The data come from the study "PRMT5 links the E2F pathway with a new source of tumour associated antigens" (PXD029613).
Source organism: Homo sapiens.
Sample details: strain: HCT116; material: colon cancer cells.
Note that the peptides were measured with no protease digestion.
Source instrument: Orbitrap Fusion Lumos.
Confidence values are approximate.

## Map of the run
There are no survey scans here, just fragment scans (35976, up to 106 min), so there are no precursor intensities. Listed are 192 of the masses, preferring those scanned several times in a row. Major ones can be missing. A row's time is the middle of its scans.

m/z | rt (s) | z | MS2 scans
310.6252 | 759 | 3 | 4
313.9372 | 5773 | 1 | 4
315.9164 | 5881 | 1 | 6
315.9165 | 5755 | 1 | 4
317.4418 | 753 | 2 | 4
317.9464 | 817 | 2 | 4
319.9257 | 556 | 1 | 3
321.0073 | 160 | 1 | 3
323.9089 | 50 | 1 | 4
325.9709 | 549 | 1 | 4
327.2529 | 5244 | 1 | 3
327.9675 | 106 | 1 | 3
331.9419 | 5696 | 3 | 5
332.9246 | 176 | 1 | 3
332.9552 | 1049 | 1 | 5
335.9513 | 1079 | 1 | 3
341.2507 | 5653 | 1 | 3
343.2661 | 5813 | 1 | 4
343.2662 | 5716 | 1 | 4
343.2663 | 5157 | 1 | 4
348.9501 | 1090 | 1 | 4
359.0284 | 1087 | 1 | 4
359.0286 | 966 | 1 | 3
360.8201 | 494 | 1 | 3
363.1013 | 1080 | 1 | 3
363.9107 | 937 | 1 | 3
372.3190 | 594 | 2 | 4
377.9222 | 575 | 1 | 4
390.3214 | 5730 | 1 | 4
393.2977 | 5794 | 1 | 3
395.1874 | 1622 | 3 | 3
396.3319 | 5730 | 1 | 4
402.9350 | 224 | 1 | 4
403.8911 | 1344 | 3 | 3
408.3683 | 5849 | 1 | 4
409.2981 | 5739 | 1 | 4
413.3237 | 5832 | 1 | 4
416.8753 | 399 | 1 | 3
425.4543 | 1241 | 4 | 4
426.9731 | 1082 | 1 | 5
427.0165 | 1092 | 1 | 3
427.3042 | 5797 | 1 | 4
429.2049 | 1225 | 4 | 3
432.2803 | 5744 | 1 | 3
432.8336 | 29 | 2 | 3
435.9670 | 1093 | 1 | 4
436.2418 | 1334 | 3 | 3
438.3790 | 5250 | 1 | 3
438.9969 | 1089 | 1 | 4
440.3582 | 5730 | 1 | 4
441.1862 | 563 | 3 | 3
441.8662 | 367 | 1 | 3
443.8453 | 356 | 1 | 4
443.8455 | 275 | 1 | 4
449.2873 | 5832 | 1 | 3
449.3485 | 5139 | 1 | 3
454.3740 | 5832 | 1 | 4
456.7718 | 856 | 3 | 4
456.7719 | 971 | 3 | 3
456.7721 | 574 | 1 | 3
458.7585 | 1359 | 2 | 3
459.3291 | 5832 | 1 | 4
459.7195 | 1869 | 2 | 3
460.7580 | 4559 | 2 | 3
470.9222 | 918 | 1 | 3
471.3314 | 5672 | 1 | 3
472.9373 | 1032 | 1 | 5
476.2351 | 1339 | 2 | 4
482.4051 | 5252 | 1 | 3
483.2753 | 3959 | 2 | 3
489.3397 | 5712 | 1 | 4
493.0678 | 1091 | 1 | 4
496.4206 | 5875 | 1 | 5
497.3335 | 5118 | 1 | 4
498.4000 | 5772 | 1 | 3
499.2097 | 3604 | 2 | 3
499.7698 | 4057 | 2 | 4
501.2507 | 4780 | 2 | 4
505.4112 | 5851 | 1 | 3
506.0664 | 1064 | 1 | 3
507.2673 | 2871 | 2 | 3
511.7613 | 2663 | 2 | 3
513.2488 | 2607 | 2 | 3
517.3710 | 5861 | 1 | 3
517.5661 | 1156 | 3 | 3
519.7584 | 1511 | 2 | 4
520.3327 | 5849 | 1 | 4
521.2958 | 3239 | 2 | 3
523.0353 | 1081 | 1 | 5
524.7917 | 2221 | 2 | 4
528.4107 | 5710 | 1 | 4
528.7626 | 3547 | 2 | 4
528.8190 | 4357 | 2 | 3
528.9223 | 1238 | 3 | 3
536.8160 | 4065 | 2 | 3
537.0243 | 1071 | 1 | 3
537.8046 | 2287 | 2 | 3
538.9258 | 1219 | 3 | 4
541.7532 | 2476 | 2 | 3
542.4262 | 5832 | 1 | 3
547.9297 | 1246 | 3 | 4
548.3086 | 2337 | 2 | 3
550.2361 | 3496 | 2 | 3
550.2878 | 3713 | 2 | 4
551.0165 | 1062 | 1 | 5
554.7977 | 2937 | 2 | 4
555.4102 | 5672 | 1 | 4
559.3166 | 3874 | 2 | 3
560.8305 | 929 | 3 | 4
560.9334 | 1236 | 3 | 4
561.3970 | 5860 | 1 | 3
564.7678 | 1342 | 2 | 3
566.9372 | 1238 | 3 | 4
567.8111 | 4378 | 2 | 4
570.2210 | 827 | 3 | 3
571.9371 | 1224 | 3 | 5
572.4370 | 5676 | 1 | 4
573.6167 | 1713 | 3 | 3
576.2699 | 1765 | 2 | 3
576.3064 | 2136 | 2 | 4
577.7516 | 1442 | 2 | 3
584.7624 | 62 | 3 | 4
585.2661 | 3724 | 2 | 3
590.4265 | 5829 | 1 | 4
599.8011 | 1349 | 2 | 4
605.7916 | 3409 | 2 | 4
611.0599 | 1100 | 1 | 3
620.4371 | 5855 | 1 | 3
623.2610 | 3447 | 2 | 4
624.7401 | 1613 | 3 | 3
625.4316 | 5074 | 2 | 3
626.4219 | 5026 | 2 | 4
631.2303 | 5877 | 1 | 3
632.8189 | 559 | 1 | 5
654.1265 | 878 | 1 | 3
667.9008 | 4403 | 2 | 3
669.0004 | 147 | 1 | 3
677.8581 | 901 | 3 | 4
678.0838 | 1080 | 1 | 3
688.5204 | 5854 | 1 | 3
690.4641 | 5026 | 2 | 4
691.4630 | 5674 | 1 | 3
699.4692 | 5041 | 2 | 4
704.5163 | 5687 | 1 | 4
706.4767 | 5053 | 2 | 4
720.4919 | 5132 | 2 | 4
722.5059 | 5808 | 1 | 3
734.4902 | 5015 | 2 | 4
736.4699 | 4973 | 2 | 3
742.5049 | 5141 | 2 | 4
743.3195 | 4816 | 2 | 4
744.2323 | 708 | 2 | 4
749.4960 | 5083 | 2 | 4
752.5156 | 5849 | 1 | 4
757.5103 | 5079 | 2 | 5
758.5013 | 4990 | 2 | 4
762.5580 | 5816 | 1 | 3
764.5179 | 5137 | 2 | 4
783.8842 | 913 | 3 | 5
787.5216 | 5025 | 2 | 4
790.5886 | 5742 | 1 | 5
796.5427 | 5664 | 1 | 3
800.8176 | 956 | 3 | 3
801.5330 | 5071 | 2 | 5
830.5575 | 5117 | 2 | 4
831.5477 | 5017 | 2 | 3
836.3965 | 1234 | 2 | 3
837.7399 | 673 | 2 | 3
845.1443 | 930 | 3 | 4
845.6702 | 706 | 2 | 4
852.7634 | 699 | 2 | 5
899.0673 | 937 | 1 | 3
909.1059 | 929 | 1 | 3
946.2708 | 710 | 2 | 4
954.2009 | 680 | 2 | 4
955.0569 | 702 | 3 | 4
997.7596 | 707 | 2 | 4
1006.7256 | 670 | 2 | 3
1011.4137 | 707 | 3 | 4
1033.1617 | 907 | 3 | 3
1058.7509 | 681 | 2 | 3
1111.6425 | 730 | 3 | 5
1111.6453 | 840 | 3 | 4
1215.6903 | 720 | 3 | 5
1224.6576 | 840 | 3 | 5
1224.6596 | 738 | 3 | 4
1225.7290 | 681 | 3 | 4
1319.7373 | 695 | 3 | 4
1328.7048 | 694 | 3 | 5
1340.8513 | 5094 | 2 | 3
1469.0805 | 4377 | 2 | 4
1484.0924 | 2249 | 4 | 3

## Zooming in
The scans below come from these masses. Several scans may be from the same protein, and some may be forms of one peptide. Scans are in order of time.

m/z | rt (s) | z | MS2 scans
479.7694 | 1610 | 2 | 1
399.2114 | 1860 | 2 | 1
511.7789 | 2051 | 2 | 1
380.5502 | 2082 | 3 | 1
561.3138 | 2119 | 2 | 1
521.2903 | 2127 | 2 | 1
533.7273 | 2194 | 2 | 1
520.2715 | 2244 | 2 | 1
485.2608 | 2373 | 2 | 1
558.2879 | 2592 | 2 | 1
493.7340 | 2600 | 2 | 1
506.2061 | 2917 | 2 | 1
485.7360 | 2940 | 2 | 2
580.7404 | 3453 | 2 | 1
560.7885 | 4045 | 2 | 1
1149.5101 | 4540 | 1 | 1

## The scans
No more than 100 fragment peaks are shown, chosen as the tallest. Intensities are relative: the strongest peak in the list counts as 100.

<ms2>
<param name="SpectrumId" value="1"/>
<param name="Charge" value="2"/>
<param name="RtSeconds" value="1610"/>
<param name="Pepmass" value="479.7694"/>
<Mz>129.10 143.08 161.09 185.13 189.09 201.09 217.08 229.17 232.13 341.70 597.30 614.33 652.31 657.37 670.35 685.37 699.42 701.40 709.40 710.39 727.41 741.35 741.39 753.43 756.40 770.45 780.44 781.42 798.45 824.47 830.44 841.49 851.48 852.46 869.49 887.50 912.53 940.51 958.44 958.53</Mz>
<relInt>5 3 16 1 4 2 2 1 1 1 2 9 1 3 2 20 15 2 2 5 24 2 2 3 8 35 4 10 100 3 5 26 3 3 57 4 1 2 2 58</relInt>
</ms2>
Best match: KERAELAAA
Estimated confidence: confident, 99%
Source protein: Gamma-tubulin complex component 2 (TUBGCP2, Q9BSJ2)
Assigned peaks:
143.08 y2-H2O
161.09 y2
185.13 LA internal
201.09 AE internal
232.13 y3
597.30 b5-NH3
614.33 b5
699.42 a6
701.40 y7
709.40 b6-H2O
710.39 b6-NH3
727.41 b6
770.45 a7
780.44 b7-H2O
781.42 b7-NH3
798.45 b7
830.44 y8
841.49 a8
851.48 b8-H2O
852.46 b8-NH3
869.49 b8
958.53 precursor

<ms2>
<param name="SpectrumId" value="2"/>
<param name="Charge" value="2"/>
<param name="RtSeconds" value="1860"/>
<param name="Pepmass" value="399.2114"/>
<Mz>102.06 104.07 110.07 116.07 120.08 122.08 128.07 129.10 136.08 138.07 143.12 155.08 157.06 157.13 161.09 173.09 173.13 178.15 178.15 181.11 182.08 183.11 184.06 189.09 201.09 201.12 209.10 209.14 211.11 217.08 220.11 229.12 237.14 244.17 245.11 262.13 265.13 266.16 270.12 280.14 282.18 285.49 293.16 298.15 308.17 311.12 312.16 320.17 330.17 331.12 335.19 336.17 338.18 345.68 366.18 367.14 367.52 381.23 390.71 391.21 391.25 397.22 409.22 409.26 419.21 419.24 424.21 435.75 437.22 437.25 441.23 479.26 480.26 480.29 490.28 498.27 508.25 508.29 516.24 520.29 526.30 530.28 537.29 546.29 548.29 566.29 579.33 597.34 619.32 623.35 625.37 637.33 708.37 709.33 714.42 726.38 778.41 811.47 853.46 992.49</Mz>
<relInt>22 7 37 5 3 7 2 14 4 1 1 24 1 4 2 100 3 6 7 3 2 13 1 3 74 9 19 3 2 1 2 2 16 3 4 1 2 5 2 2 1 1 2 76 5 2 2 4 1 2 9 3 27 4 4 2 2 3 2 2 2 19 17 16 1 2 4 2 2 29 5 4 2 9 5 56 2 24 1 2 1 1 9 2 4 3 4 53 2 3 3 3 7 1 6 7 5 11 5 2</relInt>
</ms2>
Best match: AEVTVHAA
Estimated confidence: confident, 99%
Source protein: Neurabin-2 (PPP1R9B, Q96SB3)
Assigned peaks:
102.06 E immonium
110.07 H immonium
161.09 y2
173.09 a2
173.13 VT-CO internal
181.11 HA-CO internal
183.11 VT-H2O internal
201.09 b2
201.12 VT internal
209.10 HA internal
209.14 VH-CO internal
211.11 EV-H2O internal
229.12 EV internal
237.14 VH internal
280.14 y3-H2O
298.15 y3
308.17 VHA internal
312.16 EVT-H2O internal
320.17 TVH-H2O internal
330.17 EVT internal
338.18 TVH internal
345.68 b7-H2O^2+
397.22 y4
409.22 TVHA internal
437.25 VTVH internal
480.26 y5-H2O
498.27 y5
579.33 y6-H2O
597.34 y6
619.32 b6-H2O
637.33 b6
708.37 b7
726.38 y7

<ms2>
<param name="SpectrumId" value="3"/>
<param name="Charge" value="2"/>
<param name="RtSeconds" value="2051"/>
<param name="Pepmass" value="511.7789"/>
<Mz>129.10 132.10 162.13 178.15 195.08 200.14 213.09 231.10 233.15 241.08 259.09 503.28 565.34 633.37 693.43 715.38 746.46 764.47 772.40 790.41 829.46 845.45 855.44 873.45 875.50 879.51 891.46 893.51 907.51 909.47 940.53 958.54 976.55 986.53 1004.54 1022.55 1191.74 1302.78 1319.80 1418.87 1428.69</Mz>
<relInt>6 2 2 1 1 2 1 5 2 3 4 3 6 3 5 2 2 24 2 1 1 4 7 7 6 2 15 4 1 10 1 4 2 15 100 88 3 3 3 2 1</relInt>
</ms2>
Best match: EEAKKFGTI
Estimated confidence: confident, 99%
Source protein: Phosphoserine aminotransferase (PSAT1, Q9Y617)
Assigned peaks:
132.10 y1
231.10 a2
233.15 y2
241.08 b2-H2O
259.09 b2
565.34 y5
693.43 y6
715.38 b6-H2O
746.46 y7-H2O
764.47 y7
772.40 b7-H2O
790.41 b7
873.45 b8-H2O
875.50 y8-H2O
891.46 b8
893.51 y8
1022.55 precursor

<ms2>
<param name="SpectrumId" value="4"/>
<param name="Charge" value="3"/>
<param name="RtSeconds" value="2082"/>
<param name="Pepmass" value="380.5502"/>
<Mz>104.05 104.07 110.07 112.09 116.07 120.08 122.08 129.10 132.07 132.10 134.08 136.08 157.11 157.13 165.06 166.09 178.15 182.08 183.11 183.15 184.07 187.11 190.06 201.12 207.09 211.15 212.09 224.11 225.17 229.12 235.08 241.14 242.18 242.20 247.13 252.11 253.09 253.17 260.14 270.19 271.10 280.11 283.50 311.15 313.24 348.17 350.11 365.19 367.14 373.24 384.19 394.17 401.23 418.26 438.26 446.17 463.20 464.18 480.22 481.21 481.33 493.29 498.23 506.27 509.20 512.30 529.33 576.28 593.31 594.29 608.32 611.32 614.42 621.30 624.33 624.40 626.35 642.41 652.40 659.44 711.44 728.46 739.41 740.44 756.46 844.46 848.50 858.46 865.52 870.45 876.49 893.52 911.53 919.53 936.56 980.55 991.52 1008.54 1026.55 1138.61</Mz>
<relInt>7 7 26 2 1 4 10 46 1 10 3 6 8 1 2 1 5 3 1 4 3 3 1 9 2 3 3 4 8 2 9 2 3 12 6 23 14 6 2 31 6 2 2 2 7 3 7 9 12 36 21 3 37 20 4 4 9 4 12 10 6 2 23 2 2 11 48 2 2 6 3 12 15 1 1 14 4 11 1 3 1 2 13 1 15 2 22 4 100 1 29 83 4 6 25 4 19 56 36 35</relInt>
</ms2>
Best match: RLMKINHDL
Estimated confidence: confident, 99%
Source protein: RILP-like protein 1 (RILPL1, Q5EBL4)
Assigned peaks:
104.05 M immonium
110.07 H immonium
112.09 R-NH3 immonium
132.10 y1
224.11 NH-CO internal
229.12 y2-H2O
242.20 a2
247.13 y2
252.11 NH internal
253.09 HD internal
253.17 b2-NH3
260.14 MK internal
270.19 b2
365.19 INH internal
367.14 NHD internal
373.24 a3
384.19 y3
401.23 b3
438.26 b7-H2O^2+
480.22 y4-H2O
481.21 y4-NH3
493.29 KINH internal
498.23 y4
512.30 b4-NH3
529.33 b4
593.31 y5-H2O
594.29 y5-NH3
611.32 y5
614.42 a5
624.40 b5-H2O
642.41 b5
728.46 a6
739.41 y6
756.46 b6
865.52 a7
870.45 y7
876.49 b7-NH3
893.52 b7
980.55 a8
991.52 b8-NH3
1008.54 b8

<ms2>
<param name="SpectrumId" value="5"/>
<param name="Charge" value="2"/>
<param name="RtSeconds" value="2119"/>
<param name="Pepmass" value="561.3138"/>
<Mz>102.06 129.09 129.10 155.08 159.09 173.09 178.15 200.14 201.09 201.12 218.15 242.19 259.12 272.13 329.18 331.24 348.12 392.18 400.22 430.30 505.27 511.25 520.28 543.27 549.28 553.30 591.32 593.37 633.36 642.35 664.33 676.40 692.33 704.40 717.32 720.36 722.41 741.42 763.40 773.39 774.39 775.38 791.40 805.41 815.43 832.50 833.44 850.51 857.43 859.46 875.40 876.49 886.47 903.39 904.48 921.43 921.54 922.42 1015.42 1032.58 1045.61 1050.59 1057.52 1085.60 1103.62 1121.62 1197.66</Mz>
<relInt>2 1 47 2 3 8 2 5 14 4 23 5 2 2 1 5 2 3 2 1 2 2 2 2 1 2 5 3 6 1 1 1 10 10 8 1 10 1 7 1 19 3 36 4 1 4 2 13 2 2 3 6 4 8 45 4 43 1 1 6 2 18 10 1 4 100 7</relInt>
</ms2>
Best match: AEAKEYVIKA
Estimated confidence: confident, 99%
Source protein: Transcription elongation factor SPT6 (SUPT6H, Q7KZ85)
Assigned peaks:
102.06 E immonium
173.09 a2
200.14 y2-H2O
201.09 b2
201.12 y2-NH3
218.15 y2
242.19 IK internal
272.13 b3
329.18 EAK internal
331.24 y3
392.18 EYV internal
400.22 b4
430.30 y4
505.27 EYVI internal
511.25 b5-H2O
520.28 KEYV internal
593.37 y5
664.33 a6
692.33 b6
704.40 y6-H2O
722.41 y6
763.40 a7
773.39 b7-H2O
791.40 b7
832.50 y7-H2O
850.51 y7
876.49 a8
886.47 b8-H2O
904.48 b8
921.54 y8
1032.58 b9
1050.59 y9
1121.62 precursor
Another precursor seems to contribute: AEM(ox)PQNYRP (2+, m/z 561.26): b3 348.12, y4 549.28, y6 774.39, y7 921.43

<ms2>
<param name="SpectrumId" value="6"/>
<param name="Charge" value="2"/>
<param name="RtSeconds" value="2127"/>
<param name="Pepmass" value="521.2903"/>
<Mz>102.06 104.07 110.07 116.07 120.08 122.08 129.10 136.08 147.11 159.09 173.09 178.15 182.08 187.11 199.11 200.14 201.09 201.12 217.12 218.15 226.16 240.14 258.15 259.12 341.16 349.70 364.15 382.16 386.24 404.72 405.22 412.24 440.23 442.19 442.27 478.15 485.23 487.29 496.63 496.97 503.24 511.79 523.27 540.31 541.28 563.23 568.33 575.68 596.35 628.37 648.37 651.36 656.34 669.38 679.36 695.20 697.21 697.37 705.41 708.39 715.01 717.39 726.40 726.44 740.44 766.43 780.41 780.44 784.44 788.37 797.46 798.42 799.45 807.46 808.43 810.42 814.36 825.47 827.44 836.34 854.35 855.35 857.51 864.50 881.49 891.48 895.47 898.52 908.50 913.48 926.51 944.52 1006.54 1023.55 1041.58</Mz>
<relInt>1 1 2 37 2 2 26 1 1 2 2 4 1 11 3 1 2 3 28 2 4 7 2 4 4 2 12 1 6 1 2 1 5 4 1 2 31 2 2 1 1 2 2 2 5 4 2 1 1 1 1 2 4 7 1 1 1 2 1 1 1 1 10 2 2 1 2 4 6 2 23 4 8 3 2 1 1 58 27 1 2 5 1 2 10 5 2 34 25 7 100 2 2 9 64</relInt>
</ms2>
Best match: KEKPGWVTP
Estimated confidence: confident, 99%
Source protein: PAK4-inhibitor INKA2 (INKA2, Q9NTI7)
Assigned peaks:
102.06 E immonium
116.07 y1
159.09 W immonium
199.11 y2-H2O
201.12 VT internal
217.12 y2
226.16 KP internal
240.14 b2-H2O
258.15 b2
341.16 PGW internal
386.24 b3
404.72 b7-NH3^2+
440.23 PGWV internal
540.31 b5
541.28 y5-H2O
656.34 y6
708.39 b6-H2O
726.40 b6
766.43 y7-H2O
784.44 y7
807.46 b7-H2O
808.43 b7-NH3
825.47 b7
895.47 y8-H2O
898.52 a8
908.50 b8-H2O
913.48 y8
926.51 b8
1041.58 precursor

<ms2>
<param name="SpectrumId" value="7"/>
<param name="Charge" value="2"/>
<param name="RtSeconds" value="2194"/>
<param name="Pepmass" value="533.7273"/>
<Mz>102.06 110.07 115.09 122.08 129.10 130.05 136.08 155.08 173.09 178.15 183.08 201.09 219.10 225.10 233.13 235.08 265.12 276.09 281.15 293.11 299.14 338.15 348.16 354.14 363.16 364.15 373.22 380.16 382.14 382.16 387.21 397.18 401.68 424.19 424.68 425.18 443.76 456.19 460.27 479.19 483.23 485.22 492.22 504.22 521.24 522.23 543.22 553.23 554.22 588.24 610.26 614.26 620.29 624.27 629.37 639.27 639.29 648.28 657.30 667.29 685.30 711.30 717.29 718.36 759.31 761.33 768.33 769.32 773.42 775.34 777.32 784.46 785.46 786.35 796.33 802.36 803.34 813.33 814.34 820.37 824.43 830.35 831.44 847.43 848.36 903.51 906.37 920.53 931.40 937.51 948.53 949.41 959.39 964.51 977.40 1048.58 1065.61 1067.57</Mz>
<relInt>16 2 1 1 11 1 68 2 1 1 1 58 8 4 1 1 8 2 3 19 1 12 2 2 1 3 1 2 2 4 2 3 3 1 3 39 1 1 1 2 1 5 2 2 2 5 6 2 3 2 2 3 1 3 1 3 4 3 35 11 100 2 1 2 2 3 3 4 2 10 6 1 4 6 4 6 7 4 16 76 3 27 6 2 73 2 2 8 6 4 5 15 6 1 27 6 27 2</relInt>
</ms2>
Best match: AEHSPYYEA
Estimated confidence: confident, 99%
Source protein: Heat shock protein 75 kDa, mitochondrial (TRAP1, Q12931)
Assigned peaks:
102.06 E immonium
110.07 H immonium
136.08 Y immonium
173.09 a2
183.08 b2-H2O
201.09 b2
219.10 y2
225.10 HS internal
265.12 YE-CO internal
293.11 YE internal
338.15 b3
348.16 SPY internal
354.14 EHS internal
364.15 y3-H2O
382.16 y3
397.18 a4
424.19 PYY internal
424.68 b7^2+
425.18 b4
485.22 HSPY internal
504.22 b5-H2O
522.23 b5
553.23 PYYE internal
624.27 y5-H2O
657.30 a6
667.29 b6-H2O
685.30 b6
711.30 y6-H2O
820.37 a7
830.35 b7-H2O
848.36 b7
949.41 a8
959.39 b8-H2O
977.40 b8

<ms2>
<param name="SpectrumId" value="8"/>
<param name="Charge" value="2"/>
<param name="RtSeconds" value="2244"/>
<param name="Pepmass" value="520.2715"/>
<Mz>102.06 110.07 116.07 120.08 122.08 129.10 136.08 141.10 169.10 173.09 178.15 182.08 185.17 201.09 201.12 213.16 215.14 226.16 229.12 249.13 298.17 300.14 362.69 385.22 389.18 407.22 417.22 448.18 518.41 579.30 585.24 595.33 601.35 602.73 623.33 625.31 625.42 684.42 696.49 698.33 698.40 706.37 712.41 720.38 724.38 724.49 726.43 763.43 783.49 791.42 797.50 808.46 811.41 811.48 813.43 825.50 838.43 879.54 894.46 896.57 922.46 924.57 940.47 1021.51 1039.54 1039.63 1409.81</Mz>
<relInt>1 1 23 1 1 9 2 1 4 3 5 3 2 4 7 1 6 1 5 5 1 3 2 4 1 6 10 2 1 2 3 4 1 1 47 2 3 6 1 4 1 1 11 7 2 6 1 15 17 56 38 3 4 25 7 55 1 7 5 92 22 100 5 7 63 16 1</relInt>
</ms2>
Best match: RLDTHPAMV
Estimated confidence: confident, 98%
Source protein: Heat shock protein 75 kDa, mitochondrial (TRAP1, Q12931)
Assigned peaks:
110.07 H immonium
249.13 y2
300.14 PAM internal
385.22 b3
417.22 y4
595.33 a5
623.33 b5
720.38 b6
763.43 a7
791.42 b7
894.46 a8
922.46 b8
1039.54 precursor

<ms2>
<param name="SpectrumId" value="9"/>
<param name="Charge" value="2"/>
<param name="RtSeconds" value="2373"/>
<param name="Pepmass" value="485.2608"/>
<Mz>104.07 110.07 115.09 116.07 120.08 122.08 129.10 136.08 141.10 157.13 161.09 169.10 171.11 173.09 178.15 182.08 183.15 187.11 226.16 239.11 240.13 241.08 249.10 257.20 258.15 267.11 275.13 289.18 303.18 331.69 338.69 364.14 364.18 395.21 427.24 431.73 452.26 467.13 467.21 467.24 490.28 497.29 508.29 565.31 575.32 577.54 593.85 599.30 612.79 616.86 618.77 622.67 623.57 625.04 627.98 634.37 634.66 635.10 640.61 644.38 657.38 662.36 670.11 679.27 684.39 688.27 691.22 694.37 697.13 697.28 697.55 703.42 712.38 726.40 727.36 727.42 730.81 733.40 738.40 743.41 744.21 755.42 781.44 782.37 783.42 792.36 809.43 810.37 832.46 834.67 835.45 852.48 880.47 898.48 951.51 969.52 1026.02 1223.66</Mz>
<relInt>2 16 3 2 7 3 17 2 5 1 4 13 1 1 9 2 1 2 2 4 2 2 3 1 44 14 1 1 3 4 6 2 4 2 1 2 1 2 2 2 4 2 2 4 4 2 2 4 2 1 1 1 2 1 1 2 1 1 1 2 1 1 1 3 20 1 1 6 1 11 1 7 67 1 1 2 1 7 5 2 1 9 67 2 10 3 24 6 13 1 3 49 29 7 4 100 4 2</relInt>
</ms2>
Best match: HEKIGFPAA
Estimated confidence: confident, 99%
Source protein: Kelch domain-containing protein 10 (KLHDC10, Q6PID8)
Assigned peaks:
110.07 H immonium
120.08 F immonium
161.09 y2
239.11 a2
240.13 y3-H2O
249.10 b2-H2O
258.15 y3
267.11 b2
395.21 b3
431.73 b8-H2O^2+
490.28 b4-H2O
508.29 b4
565.31 b5
575.32 y6
684.39 a6
694.37 b6-H2O
703.42 y7
712.38 b6
781.44 a7
809.43 b7
832.46 y8
852.48 a8
880.47 b8
969.52 precursor

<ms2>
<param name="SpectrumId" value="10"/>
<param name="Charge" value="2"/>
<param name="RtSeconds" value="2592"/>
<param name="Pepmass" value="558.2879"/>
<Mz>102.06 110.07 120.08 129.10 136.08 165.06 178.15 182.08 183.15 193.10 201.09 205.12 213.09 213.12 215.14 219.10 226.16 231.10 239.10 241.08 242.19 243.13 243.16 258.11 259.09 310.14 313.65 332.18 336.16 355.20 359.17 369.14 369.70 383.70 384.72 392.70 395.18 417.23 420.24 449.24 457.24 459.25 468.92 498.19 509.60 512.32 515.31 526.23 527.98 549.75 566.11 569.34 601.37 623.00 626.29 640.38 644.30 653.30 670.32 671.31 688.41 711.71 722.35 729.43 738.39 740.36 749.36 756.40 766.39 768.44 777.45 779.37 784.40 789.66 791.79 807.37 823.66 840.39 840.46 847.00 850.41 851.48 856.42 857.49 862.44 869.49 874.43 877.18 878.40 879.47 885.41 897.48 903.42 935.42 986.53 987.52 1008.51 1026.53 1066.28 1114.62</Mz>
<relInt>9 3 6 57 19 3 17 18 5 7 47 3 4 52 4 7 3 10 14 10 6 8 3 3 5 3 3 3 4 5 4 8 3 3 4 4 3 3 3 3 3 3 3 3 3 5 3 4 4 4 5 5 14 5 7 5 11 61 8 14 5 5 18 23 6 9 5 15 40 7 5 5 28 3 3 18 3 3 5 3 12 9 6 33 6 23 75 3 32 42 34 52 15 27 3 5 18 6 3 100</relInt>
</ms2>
Best match: EEQQRLLEA
Estimated confidence: confident, 99%
Source protein: eIF-2-alpha kinase GCN2 (EIF2AK4, Q9P2K8)
Assigned peaks:
102.06 a1
201.09 y2-H2O
219.10 y2
231.10 a2
241.08 b2-H2O
259.09 b2
332.18 y3
336.16 b5^2+
369.14 b3-H2O
383.70 b6-H2O^2+
392.70 b6^2+
420.24 y7-H2O^2+
449.24 b7^2+
512.32 RLLE internal
601.37 y5
653.30 b5-H2O
671.31 b5
729.43 y6
756.40 a6
766.39 b6-H2O
784.40 b6
840.46 y7-NH3
857.49 y7
869.49 a7
879.47 b7-H2O
897.48 b7
986.53 y8
1008.51 b8-H2O
1026.53 b8

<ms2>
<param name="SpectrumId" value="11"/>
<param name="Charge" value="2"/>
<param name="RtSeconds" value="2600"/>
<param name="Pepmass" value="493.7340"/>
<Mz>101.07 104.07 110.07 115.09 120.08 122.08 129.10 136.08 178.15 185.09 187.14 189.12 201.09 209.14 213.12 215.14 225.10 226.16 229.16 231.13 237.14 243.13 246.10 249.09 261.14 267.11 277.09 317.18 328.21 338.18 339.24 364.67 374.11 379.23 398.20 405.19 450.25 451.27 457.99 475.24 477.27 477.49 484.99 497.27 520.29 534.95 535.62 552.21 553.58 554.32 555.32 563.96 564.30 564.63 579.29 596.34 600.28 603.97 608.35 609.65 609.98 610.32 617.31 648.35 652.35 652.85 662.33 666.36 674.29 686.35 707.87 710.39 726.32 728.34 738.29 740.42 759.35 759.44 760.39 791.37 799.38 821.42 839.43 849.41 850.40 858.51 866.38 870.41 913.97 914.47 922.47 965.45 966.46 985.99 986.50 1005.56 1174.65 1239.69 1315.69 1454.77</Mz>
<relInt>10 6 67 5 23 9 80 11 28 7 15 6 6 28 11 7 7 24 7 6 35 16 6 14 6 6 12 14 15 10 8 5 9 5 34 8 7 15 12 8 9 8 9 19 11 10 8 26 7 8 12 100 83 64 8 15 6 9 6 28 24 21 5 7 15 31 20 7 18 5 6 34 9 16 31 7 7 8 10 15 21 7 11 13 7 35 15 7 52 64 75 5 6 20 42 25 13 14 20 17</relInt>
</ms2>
Best match: M(ox)ENVVHEL
Estimated confidence: probable, 90%
Source protein: CD109 antigen (CD109, Q6YHK3)
Assigned peaks:
110.07 H immonium
243.13 y2-H2O
249.09 a2
261.14 y2
277.09 b2
398.20 y3
497.27 y4
596.34 y5
662.33 b6-CH4SO
710.39 y6
726.32 b6
791.37 b7-CH4SO
821.42 y7-H2O
839.43 y7

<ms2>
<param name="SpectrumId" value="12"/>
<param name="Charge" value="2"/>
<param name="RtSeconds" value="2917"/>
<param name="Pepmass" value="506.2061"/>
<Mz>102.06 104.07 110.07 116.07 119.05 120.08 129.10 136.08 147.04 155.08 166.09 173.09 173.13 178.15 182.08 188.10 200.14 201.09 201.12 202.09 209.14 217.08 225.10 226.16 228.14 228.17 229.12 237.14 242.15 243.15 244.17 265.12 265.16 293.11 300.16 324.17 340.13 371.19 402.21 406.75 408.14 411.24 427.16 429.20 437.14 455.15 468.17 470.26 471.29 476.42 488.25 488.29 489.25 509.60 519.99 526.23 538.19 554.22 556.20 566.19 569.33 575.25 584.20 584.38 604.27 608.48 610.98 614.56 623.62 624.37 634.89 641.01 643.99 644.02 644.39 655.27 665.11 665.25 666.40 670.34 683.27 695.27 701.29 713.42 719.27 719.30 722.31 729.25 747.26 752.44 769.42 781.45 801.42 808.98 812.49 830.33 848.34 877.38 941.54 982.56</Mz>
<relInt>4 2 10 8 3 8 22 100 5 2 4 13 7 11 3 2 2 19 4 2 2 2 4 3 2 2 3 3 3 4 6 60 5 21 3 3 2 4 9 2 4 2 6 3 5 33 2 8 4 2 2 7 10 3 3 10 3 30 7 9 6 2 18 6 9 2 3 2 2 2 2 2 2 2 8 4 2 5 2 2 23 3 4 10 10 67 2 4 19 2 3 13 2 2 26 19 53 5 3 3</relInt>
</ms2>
Best match: YEDDSHVF
Estimated confidence: confident, 99%
Source protein: Intracellular hyaluronan-binding protein 4 (HABP4, Q5JVS0)
Assigned peaks:
102.06 E immonium
110.07 H immonium
120.08 F immonium
136.08 Y immonium
166.09 y1
209.14 HV-CO internal
225.10 SH internal
237.14 HV internal
265.12 a2
265.16 y2
293.11 b2
324.17 SHV internal
340.13 DSH internal
402.21 y3
408.14 b3
455.15 DDSH internal
489.25 y4
604.27 y5
701.29 y6-H2O
719.27 a6
719.30 y6
729.25 b6-H2O
747.26 b6
830.33 y7-H2O
848.34 y7
Another precursor seems to contribute: AEVEIQVKP (2+, m/z 506.79): y1 116.07, b2 201.09, y2 244.17, b3 300.16, b4 429.20, y4 471.29, y5 584.38, b6 670.34, y6 713.42, y7 812.49, y8 941.54

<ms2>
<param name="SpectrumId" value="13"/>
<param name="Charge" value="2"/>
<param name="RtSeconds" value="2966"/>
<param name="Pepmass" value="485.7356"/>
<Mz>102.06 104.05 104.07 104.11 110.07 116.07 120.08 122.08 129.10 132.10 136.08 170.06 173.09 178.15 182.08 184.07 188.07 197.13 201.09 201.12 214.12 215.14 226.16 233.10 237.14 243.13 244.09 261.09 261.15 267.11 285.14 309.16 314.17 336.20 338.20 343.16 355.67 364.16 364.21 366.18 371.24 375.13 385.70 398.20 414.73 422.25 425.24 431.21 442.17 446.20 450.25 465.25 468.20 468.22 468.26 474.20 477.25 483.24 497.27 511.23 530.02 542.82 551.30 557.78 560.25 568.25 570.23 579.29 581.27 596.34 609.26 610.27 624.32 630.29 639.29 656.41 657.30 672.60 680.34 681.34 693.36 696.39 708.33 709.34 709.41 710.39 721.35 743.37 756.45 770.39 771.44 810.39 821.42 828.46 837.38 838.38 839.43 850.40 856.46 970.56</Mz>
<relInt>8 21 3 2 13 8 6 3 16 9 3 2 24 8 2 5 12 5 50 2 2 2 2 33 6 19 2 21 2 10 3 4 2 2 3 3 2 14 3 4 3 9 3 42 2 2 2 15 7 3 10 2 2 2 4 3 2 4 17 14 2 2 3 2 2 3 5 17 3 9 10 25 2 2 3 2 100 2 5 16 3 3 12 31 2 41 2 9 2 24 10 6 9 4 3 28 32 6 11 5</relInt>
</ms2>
Compared with scan 11, the neutral mass is about 16.00 Da lighter. Shared peaks include that scan's y2, y3, y4, y5, y6 and y7. Moved by the same mass: scan 11's b2 to 261.09.
Best match: MENVVHEL
Estimated confidence: confident, 99%
Source protein: CD109 antigen (CD109, Q6YHK3)
Assigned peaks:
102.06 E immonium
104.05 M immonium
110.07 H immonium
132.10 y1
233.10 a2
243.13 y2-H2O
261.09 b2
261.15 y2
336.20 VVH internal
343.16 ENV internal
355.67 b6^2+
366.18 VHE internal
375.13 b3
398.20 y3
450.25 NVVH internal
465.25 VVHE internal
474.20 b4
497.27 y4
596.34 y5
693.36 y6-NH3
710.39 y6
821.42 y7-H2O
839.43 y7

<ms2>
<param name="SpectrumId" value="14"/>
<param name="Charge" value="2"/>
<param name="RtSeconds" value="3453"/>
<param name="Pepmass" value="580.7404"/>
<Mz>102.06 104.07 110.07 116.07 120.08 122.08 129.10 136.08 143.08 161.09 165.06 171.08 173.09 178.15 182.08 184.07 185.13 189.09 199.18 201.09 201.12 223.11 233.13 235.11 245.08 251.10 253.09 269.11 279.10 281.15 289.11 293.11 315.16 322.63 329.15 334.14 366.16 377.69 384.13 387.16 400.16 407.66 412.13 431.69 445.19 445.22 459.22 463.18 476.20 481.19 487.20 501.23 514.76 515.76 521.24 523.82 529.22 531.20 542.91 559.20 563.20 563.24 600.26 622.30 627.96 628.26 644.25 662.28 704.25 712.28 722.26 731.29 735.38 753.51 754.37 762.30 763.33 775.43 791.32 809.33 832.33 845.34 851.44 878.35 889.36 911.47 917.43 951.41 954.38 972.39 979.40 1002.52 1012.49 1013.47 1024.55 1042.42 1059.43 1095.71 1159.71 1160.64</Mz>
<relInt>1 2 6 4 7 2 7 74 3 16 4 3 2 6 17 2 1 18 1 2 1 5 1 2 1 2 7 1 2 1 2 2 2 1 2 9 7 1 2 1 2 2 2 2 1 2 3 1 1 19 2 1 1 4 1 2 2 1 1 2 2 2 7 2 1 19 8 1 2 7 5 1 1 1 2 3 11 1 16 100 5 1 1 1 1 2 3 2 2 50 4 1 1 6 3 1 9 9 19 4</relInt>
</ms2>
Best match: TSYPMHDFY
Estimated confidence: confident, 99%
Source protein: F-box only protein 11 (FBXO11, Q86XK2)
Assigned peaks:
110.07 H immonium
120.08 F immonium
136.08 Y immonium
161.09 a2
171.08 b2-H2O
182.08 y1
189.09 b2
223.11 SY-CO internal
251.10 SY internal
253.09 HD internal
269.11 MH internal
329.15 y2
334.14 b3-H2O
366.16 PMH internal
384.13 MHD internal
400.16 HDF internal
407.66 b7-H2O^2+
481.19 PMHD internal
529.22 YPMH internal
531.20 MHDF internal
628.26 PMHDF internal
712.28 y5
791.32 y6-H2O
809.33 y6
832.33 b7
951.41 a8
954.38 y7-H2O
972.39 y7
979.40 b8
1059.43 y8

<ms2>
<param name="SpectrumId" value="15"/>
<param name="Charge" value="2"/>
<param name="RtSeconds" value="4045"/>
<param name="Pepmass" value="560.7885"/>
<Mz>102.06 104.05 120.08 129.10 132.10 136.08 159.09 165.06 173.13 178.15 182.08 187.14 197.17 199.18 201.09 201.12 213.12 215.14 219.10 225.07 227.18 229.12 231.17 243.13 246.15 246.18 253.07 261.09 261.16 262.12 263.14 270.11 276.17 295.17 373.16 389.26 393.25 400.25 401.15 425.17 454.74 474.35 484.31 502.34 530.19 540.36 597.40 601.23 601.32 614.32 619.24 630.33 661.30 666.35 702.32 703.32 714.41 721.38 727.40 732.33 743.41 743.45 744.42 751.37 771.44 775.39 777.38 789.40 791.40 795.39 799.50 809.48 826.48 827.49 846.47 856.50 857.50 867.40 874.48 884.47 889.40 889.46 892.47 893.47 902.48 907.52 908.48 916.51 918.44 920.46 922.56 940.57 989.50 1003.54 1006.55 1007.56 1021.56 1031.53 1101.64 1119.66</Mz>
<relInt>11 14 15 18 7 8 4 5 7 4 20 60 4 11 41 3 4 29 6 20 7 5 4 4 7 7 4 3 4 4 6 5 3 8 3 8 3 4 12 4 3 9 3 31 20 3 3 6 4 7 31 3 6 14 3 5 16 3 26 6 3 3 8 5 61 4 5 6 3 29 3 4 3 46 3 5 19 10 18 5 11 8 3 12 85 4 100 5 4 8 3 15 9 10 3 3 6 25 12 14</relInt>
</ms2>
Best match: KLFLPDGMEA
Estimated confidence: confident, 99%
Source protein: Sarcolemmal membrane-associated protein (SLMAP, Q14BN4)
Assigned peaks:
102.06 E immonium
104.05 M immonium
120.08 F immonium
201.09 y2-H2O
219.10 y2
270.11 PDG internal
389.26 b3
401.15 PDGM internal
474.35 a4
502.34 b4
530.19 PDGME internal
601.23 y6-H2O
619.24 y6
732.33 y7
743.45 a7
771.44 b7
874.48 a8
884.47 b8-H2O
902.48 b8
1031.53 b9

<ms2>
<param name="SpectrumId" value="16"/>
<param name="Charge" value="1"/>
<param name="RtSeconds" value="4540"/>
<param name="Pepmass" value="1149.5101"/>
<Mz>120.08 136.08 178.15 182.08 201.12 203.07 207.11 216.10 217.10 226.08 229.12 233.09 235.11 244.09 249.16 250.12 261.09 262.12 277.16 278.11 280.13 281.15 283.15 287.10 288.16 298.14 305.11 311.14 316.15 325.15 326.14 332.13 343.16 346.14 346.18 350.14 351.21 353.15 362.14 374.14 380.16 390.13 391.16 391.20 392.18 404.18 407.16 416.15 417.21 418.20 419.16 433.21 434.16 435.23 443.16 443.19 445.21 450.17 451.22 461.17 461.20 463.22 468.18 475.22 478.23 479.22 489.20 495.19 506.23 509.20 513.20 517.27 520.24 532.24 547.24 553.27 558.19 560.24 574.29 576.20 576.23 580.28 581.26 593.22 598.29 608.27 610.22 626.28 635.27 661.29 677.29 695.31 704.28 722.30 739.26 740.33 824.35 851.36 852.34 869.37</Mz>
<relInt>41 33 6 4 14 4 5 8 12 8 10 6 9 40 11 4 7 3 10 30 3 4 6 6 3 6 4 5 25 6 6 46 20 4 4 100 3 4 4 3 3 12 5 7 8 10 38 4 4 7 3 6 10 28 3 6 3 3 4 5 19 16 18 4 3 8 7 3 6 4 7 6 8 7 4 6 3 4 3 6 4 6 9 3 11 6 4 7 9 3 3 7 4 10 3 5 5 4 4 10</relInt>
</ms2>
Best match: FSDLYNEVY
Estimated confidence: confident, 99%
Source protein: Spermine oxidase (SMOX, Q9NWM0)
Assigned peaks:
120.08 F immonium
136.08 Y immonium
182.08 y1
207.11 a2
235.11 b2
281.15 y2
298.14 SDL-H2O internal
316.15 SDL internal
325.15 NEV-H2O internal
343.16 NEV internal
350.14 b3
391.20 LYN internal
392.18 y3-H2O
407.16 YNE internal
435.23 a4
445.21 b4-H2O
463.22 b4
479.22 SDLY internal
506.23 y4-H2O
520.24 LYNE internal
598.29 a5
608.27 b5-H2O
626.28 b5
740.33 b6
851.36 b7-H2O
852.34 b7-NH3
869.37 b7

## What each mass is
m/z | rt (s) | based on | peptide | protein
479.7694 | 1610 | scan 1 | KERAELAAA | TUBGCP2
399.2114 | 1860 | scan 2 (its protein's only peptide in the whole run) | AEVTVHAA | PPP1R9B (rests on one peptide)
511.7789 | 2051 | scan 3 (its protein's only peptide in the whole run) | EEAKKFGTI | PSAT1 (rests on one peptide)
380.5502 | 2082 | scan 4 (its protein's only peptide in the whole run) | RLMKINHDL | RILPL1 (rests on one peptide)
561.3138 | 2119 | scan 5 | AEAKEYVIKA | SUPT6H
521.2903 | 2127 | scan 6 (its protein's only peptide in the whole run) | KEKPGWVTP | INKA2 (rests on one peptide)
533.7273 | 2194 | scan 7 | AEHSPYYEA | TRAP1
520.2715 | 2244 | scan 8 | RLDTHPAMV | TRAP1
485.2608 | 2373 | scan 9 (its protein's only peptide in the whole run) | HEKIGFPAA | KLHDC10 (rests on one peptide)
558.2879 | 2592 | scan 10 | EEQQRLLEA | EIF2AK4
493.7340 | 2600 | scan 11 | M(ox)ENVVHEL | CD109
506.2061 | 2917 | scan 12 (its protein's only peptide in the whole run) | YEDDSHVF | HABP4 (rests on one peptide)
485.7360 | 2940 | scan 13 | MENVVHEL | CD109
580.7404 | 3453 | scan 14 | TSYPMHDFY | FBXO11
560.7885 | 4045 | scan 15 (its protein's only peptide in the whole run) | KLFLPDGMEA | SLMAP (rests on one peptide)
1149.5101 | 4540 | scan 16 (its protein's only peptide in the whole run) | FSDLYNEVY | SMOX (rests on one peptide)

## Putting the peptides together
- Scans 7 and 8: 2 peptides of Heat shock protein 75 kDa, mitochondrial (TRAP1, Q12931). These scans cover residues 508-516 and 602-610 of its 704 residues.